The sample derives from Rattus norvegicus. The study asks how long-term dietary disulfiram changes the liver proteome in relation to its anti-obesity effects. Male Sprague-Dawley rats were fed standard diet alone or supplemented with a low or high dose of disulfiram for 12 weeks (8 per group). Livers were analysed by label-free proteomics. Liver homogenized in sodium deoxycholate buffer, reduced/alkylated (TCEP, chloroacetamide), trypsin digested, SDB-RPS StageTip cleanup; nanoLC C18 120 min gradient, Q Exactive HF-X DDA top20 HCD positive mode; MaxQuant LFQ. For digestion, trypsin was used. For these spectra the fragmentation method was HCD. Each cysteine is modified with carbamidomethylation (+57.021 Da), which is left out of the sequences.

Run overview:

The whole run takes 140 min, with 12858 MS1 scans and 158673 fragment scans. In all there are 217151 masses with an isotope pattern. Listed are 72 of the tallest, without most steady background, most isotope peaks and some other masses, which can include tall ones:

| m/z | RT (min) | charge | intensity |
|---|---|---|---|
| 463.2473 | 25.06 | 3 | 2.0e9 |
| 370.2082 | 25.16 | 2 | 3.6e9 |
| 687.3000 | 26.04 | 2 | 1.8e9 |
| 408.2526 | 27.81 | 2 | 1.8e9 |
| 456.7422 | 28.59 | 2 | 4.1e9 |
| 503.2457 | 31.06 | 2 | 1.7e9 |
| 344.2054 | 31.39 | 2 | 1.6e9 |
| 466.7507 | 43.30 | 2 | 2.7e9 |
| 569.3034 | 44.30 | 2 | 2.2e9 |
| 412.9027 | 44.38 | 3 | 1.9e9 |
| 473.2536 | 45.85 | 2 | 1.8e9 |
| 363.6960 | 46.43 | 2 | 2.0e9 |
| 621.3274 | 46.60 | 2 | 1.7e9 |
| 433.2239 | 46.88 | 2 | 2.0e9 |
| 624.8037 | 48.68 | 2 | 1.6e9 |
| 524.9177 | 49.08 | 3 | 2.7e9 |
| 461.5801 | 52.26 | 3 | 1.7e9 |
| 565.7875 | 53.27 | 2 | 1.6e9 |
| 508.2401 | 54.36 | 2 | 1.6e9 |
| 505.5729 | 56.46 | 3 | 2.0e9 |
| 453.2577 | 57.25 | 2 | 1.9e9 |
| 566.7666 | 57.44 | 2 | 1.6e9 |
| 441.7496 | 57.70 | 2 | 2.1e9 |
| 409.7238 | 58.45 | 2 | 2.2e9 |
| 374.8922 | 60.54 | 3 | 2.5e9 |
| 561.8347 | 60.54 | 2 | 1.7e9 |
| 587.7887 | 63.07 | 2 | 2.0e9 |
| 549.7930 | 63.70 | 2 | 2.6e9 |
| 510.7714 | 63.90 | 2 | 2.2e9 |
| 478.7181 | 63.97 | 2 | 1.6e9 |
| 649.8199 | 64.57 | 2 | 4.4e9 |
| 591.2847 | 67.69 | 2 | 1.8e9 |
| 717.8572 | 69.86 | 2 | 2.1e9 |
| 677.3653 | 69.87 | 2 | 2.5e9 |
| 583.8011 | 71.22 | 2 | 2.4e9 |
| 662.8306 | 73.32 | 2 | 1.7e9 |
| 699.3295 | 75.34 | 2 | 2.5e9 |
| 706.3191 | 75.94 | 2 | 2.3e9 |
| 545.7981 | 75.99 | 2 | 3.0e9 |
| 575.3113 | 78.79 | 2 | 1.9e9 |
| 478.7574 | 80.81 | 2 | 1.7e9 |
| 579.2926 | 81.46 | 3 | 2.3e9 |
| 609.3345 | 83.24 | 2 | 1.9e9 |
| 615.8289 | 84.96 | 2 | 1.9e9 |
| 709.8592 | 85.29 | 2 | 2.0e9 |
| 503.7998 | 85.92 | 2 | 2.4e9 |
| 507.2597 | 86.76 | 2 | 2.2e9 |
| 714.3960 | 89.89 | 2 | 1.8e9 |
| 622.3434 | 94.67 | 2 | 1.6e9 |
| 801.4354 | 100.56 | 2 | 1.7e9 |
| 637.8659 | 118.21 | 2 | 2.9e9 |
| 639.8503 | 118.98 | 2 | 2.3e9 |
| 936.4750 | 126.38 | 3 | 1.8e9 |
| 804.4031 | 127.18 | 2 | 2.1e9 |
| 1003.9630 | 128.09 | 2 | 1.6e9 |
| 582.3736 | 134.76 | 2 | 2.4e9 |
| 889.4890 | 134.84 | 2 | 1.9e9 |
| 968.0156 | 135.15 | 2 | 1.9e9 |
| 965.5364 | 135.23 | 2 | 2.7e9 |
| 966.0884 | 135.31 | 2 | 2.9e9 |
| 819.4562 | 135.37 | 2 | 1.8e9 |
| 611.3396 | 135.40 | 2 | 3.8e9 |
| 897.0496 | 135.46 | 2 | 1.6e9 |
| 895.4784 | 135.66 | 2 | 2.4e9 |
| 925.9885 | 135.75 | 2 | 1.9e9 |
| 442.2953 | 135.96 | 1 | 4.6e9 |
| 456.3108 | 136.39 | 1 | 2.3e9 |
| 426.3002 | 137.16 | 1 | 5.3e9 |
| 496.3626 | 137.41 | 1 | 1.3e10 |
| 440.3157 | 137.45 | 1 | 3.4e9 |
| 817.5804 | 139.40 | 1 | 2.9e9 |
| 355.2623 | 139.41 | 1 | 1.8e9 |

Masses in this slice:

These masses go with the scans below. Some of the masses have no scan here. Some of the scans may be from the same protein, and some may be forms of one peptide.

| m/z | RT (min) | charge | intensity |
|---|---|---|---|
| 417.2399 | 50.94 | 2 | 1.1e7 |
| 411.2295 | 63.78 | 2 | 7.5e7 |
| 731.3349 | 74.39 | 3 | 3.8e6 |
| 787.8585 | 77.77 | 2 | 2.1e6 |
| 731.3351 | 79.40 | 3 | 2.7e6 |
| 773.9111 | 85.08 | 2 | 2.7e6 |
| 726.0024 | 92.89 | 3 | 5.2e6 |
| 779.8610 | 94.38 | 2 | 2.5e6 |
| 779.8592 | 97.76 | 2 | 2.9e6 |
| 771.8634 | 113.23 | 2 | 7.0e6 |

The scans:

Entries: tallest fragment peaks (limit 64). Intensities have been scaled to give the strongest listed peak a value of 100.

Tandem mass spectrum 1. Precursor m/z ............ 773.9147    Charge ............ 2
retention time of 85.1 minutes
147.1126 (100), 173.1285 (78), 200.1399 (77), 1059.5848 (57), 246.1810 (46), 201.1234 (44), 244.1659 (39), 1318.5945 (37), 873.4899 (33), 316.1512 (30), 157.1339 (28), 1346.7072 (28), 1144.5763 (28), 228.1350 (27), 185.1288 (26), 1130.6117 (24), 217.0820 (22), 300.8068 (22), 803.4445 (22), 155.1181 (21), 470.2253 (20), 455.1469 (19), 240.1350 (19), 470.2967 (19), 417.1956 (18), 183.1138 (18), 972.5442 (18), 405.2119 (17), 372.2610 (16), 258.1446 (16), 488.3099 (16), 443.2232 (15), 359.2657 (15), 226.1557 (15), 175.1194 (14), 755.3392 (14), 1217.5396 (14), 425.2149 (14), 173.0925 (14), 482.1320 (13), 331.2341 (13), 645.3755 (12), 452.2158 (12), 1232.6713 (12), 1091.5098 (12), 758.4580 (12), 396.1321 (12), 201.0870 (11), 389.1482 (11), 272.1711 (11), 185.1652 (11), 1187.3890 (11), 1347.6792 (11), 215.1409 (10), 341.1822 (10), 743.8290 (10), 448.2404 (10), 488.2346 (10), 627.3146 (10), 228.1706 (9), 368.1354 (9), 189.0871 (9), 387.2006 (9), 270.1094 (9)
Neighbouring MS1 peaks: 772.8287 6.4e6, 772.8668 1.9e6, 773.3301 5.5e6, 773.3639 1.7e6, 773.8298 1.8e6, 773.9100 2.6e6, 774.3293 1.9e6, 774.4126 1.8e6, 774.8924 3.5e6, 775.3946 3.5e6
Rank 1: SLDTASVDLCIKPK (high)
Marked peaks: y1 147.1126, internal-TA 173.0925, a2 173.1285, b2-H2O 183.1138, internal-DT-CO 189.0871, b2 201.1234, internal-DT 217.0820, y2-H2O 226.1557, internal-ASV-H2O 240.1350, y2 244.1659, internal-ASV 258.1446, b3 316.1512, y3 372.2610, internal-DLC 389.1482, b4 417.1956, b5-H2O 470.2253, b5 488.2346, y5 645.3755, y6 758.4580, y7 873.4899, y8 972.5442, y9 1059.5848, y10 1130.6117, y12 1346.7072

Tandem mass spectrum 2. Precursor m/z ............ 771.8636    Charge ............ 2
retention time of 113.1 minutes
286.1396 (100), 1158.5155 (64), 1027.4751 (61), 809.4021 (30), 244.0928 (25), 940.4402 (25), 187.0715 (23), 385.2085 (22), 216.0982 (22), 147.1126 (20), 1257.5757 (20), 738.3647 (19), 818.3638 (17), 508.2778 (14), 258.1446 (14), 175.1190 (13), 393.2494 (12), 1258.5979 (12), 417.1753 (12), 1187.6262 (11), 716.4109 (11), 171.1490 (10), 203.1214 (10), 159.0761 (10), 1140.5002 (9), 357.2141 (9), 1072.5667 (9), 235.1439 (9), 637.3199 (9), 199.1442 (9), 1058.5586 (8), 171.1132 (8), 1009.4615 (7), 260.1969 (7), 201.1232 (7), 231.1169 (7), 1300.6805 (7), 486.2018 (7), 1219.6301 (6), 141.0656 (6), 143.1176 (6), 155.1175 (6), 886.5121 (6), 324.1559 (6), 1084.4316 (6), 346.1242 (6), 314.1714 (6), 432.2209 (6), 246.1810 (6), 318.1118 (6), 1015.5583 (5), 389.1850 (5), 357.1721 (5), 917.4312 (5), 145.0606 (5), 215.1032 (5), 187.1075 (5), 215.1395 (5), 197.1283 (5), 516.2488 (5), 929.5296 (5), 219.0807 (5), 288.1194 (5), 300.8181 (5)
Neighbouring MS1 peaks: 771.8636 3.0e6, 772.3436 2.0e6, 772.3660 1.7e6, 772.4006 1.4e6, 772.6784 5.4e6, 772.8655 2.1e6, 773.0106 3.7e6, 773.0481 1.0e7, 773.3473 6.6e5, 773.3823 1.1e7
Rank 1: ADVVMSMATEDFVK (high)
Marked peaks: y1 147.1126, a2 159.0761, internal-VV-CO 171.1490, b2 187.0715, internal-DV-CO 187.1075, internal-VV 199.1442, internal-VM-CO 203.1214, internal-DV 215.1032, internal-MS 219.0807, internal-VM 231.1169, y2 246.1810, a3 258.1446, b3 286.1396, internal-DVV 314.1714, internal-TED 346.1242, a4 357.2141, b4 385.2085, y3 393.2494, y4 508.2778, b5 516.2488, y5 637.3199, y6 738.3647, y7 809.4021, y8 940.4402, y9-H2O 1009.4615, y9 1027.4751, y10-H2O 1140.5002, y10 1158.5155, y11 1257.5757

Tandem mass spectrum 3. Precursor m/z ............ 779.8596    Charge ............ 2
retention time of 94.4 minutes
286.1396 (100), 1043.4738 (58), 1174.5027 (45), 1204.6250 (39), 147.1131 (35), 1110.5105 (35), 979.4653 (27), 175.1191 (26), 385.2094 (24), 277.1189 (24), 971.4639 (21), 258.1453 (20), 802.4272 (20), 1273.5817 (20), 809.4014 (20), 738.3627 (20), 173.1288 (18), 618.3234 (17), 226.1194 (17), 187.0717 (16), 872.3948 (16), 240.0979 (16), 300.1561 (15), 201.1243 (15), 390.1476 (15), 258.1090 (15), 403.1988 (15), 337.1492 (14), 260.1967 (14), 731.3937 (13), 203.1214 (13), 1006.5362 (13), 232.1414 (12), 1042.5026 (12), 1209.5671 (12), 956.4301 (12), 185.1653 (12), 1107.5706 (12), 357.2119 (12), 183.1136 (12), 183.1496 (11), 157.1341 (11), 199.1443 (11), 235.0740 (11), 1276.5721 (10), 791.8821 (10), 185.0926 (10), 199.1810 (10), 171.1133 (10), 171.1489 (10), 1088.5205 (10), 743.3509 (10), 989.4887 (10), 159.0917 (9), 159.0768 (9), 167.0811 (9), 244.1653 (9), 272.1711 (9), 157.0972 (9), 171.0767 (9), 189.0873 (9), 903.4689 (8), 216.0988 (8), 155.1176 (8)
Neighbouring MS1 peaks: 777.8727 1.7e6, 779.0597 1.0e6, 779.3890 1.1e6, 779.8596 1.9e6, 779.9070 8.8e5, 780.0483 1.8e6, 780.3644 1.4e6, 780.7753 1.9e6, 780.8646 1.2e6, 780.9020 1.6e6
Against scan 2, this peptide measures about 15.99 Da heavier. Shared peaks include that scan's b2, b3, b4, y1, y6 and y7. Moved by the same mass: scan 2's y8 to 956.4301, y9 to 1043.4738, y10 to 1174.5027, y11 to 1273.5817.
Rank 1: ADVVMSM(ox)ATEDFVK (high)
Marked peaks: y1 147.1131, a2 159.0768, b2 187.0717, a3 258.1453, b3 286.1396, a4 357.2119, b4 385.2094, y6 738.3627, y7 809.4014, y8 956.4301, y9 1043.4738, y10-CH4SO 1110.5105, y10 1174.5027, y11 1273.5817

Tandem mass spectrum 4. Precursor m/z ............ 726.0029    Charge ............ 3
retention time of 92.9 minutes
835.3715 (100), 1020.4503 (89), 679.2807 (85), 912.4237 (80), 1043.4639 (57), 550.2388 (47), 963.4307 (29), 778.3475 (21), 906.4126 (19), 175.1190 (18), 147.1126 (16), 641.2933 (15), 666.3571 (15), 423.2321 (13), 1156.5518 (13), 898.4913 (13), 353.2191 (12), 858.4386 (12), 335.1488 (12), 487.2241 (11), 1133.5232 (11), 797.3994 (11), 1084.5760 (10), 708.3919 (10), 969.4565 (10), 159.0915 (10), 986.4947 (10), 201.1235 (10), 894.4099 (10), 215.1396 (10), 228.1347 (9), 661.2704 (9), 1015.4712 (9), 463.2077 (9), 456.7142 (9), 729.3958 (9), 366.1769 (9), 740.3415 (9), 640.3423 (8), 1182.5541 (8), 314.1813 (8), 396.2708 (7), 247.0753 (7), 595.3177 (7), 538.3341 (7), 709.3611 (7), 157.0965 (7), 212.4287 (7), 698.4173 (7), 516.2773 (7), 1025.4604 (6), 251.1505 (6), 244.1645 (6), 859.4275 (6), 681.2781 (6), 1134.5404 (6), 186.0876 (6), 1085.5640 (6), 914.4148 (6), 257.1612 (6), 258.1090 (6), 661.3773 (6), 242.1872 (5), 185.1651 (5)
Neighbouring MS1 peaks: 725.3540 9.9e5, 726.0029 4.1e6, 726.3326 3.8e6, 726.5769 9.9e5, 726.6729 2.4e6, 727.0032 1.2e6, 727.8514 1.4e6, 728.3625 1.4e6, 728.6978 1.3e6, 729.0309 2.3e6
Rank 1: TAIHTAAMDMLGGAGVESQCR (high)
Marked peaks: internal-GV 157.0965, y1 175.1190, internal-GGA 186.0876, internal-LGG 228.1347, internal-MD 247.0753, internal-IH 251.1505, y2 335.1488, b4 423.2321, b9(2+) 456.7142, y3 463.2077, y4 550.2388, b6 595.3177, y5-H2O 661.2704, b7 666.3571, y5 679.2807, y6 778.3475, b8 797.3994, y7 835.3715, b9-H2O 894.4099, y8 906.4126, b9 912.4237, y9 963.4307, a10 1015.4712, y10 1020.4503, b10-H2O 1025.4604, b10 1043.4639, y11 1133.5232, b11 1156.5518

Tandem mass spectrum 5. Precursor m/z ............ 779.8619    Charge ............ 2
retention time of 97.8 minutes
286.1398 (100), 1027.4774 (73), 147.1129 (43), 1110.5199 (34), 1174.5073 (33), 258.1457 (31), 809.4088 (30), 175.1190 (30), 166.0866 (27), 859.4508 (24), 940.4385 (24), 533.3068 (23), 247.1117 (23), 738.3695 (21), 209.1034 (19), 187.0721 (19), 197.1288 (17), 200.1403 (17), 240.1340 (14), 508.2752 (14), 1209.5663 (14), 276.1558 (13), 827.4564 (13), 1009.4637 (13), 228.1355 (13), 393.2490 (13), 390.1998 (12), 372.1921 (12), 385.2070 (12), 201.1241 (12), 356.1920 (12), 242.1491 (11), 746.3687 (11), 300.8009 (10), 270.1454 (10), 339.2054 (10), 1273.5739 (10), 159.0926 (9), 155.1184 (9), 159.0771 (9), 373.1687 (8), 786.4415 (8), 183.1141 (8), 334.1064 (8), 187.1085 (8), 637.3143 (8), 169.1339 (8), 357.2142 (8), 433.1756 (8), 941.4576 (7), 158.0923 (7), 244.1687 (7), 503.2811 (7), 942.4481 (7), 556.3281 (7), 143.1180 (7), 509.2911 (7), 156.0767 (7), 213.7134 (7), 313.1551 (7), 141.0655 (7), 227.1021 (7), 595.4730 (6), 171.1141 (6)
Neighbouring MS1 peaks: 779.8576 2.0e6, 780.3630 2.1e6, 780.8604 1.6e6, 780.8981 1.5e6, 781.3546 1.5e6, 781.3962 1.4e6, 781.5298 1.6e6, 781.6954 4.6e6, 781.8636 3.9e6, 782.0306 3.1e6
Same precursor as scan 3, but 3 min later. A modification may sit on another residue here, which would move the fragments between the two sites. Recurring here: that scan's b2, b3, b4, y1, y6, y7, y10 and y11.
Rank 1: ADVVM(ox)SMATEDFVK (high)
Marked peaks: y1 147.1129, a2 159.0771, b2 187.0721, internal-VM(ox) 247.1117, a3 258.1457, b3 286.1398, a4 357.2142, b4 385.2070, y3 393.2490, internal-MATE 433.1756, y4 508.2752, y5 637.3143, y6 738.3695, y7 809.4088, y8 940.4385, y9-H2O 1009.4637, y9 1027.4774, y10 1174.5073, y11 1273.5739

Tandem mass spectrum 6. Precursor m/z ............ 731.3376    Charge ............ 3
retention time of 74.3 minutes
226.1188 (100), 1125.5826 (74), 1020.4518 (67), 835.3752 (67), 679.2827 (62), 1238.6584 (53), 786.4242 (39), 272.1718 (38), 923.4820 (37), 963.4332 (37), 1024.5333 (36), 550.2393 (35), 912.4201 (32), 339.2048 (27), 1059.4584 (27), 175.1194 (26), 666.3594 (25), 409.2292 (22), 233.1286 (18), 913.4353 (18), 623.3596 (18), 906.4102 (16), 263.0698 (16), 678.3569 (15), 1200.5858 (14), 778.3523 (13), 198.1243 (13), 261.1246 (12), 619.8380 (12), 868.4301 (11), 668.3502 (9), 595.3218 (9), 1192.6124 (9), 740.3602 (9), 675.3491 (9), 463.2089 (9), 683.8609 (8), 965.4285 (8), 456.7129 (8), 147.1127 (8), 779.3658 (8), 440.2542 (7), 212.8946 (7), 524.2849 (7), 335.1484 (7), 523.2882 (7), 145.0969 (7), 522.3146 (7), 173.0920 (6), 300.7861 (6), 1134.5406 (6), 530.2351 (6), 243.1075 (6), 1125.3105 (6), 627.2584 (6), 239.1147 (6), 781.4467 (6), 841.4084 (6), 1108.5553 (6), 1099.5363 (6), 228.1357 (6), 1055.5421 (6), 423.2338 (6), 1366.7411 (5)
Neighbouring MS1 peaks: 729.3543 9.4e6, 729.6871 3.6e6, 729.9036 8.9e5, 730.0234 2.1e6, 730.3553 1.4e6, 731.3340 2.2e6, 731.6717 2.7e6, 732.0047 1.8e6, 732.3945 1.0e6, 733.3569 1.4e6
Compared with scan 4, the neutral mass is about 16.00 Da heavier. The peaks in common include scan 4's y3, y4, y5, y6, y7, y8, y9 and y10. Shifted by that mass: scan 4's b10 to 1059.4584.
Rank 1: TAIHTAAMDM(ox)LGGAGVESQCR (high)
Marked peaks: a2 145.0969, b2 173.0920, y1 175.1194, internal-LGG 228.1357, internal-GGAG 243.1075, y2 335.1484, b4 423.2338, b9(2+) 456.7129, y3 463.2089, b5 524.2849, b10(2+) 530.2351, y4 550.2393, b6 595.3218, b7 666.3594, y5 679.2827, y6 778.3523, y7 835.3752, y8 906.4102, b9 912.4201, y9 963.4332, y10 1020.4518, b10 1059.4584

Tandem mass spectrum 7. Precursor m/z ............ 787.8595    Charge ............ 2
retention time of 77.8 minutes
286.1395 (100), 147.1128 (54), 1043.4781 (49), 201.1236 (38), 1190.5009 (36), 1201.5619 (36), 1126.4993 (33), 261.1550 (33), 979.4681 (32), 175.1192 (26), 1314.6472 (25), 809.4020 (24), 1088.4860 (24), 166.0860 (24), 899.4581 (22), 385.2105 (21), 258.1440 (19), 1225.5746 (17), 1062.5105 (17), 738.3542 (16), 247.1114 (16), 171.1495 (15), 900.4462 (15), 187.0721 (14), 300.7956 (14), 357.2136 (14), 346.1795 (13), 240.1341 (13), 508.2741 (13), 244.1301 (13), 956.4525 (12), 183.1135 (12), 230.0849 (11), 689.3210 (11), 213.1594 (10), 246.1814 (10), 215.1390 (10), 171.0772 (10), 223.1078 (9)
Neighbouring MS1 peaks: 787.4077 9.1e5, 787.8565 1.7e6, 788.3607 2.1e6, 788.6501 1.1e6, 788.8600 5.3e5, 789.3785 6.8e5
Against scan 5, the neutral mass is about 16.00 Da heavier. Recurring here: that scan's b2, b3, b4, y1, y4, y6 and y7. Moved by the same mass: scan 5's y8 to 956.4525, y9 to 1043.4781, y10 to 1190.5009.
Rank 1: ADVVM(ox)SM(ox)ATEDFVK (high)
Marked peaks: y1 147.1128, b2 187.0721, y2 246.1814, internal-VM(ox) 247.1114, a3 258.1440, b3 286.1395, internal-VVM(ox) 346.1795, a4 357.2136, b4 385.2105, y4 508.2741, y6 738.3542, y7 809.4020, y8 956.4525, y9-CH4SO 979.4681, y9 1043.4781, y10 1190.5009, y11-CH4SO 1225.5746

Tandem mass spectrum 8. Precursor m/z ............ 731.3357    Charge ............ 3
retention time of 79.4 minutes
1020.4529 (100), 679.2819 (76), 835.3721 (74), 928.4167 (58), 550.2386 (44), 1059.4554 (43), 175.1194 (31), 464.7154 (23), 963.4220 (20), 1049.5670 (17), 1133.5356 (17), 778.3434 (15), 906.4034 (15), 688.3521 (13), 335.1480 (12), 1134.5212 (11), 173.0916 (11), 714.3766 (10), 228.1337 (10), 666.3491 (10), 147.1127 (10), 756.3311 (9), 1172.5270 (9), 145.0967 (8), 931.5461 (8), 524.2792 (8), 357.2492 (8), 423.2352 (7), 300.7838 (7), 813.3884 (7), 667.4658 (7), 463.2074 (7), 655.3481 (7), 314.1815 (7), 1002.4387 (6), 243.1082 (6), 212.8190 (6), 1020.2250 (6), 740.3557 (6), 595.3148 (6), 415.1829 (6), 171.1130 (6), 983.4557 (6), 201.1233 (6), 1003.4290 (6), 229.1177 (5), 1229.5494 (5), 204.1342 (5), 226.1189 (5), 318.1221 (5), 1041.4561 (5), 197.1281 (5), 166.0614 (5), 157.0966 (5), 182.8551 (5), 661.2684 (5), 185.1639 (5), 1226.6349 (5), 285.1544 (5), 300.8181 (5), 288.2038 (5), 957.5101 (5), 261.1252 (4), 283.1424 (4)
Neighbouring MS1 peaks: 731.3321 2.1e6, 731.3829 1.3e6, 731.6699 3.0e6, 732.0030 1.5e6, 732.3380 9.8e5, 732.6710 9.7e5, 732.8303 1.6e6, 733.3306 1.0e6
The same precursor as scan 6, but 5 min later. A modification may sit on another residue here, which would move the fragments between the two sites. Recurring here: scan 6's y3, y4, y5, y6, y7, y8, y9 and y10.
Rank 1: TAIHTAAM(ox)DMLGGAGVESQCR (high)
Marked peaks: a2 145.0967, internal-GV 157.0966, internal-LG 171.1130, b2 173.0916, y1 175.1194, internal-VE-CO 201.1233, internal-LGG 228.1337, internal-VE 229.1177, internal-GGAG 243.1082, internal-GAGV 285.1544, y2-NH3 318.1221, y2 335.1480, b4 423.2352, y3 463.2074, b9(2+) 464.7154, b5 524.2792, y4 550.2386, b6 595.3148, y5-H2O 661.2684, b7 666.3491, y5 679.2819, y6 778.3434, b8 813.3884, y7 835.3721, y8 906.4034, b9 928.4167, y9 963.4220, y10-H2O 1002.4387, y10-NH3 1003.4290, y10 1020.4529, b10-H2O 1041.4561, b10 1059.4554, y11 1133.5356, b11 1172.5270, b12 1229.5494

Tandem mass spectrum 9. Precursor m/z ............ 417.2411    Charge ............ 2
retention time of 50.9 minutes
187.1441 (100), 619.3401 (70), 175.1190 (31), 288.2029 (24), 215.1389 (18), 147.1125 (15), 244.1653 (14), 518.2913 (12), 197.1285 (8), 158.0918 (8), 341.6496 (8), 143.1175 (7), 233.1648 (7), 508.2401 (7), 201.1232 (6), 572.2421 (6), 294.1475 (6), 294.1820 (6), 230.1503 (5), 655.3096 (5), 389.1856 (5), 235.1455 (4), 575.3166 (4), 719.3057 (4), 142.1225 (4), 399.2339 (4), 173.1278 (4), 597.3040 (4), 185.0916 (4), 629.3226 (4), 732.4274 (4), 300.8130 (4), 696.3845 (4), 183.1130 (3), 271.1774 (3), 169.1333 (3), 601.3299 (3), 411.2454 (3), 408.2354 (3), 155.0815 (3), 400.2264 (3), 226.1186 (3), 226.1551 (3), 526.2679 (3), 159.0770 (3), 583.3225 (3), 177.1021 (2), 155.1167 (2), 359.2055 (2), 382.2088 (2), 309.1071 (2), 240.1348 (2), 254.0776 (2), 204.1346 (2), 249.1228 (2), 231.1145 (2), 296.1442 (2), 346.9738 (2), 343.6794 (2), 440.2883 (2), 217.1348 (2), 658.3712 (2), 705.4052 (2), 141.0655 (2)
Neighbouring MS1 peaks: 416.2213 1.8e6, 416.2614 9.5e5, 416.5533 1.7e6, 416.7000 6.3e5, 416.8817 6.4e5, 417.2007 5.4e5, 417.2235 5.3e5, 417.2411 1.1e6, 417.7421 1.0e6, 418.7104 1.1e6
Rank 1: TLTTELR (fairly high)
Marked peaks: y1-NH3 158.0918, y1 175.1190, a2 187.1441, b2-H2O 197.1285, b2 215.1389, y2-NH3 271.1774, y2 288.2029, y3-H2O 399.2339, parent-H2O(2+) 408.2354, y4 518.2913, y5-H2O 601.3299, y5 619.3401, y6 732.4274

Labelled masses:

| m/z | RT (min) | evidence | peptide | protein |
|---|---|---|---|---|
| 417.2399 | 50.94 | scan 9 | TLTTELR | Tmlhe |
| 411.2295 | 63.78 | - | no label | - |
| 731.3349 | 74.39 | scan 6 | TAIHTAAMDM(ox)LGGAGVESQCR | Hsdl2 |
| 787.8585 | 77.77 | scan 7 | ADVVM(ox)SM(ox)ATEDFVK | Hsdl2 |
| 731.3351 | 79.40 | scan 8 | TAIHTAAM(ox)DMLGGAGVESQCR | Hsdl2 |
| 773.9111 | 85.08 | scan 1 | SLDTASVDLCIKPK | Tmlhe |
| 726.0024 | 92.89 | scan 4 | TAIHTAAMDMLGGAGVESQCR | Hsdl2 |
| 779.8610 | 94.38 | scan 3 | ADVVMSM(ox)ATEDFVK | Hsdl2 |
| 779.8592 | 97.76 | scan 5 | ADVVM(ox)SMATEDFVK | Hsdl2 |
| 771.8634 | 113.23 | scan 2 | ADVVMSMATEDFVK | Hsdl2 |

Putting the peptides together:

- Scans 1 and 9: 2 peptides of Trimethyllysine dioxygenase, mitochondrial (Tmlhe, Q91ZW6). These scans cover residues 94-107 and 358-364 of its 421 residues.
- Scans 2, 3, 4, 5, 6, 7 and 8: 2 peptides of Hydroxysteroid dehydrogenase-like protein 2 (Hsdl2, Q4V8F9). These scans cover residues 199-219 and 471-484 of its 524 residues.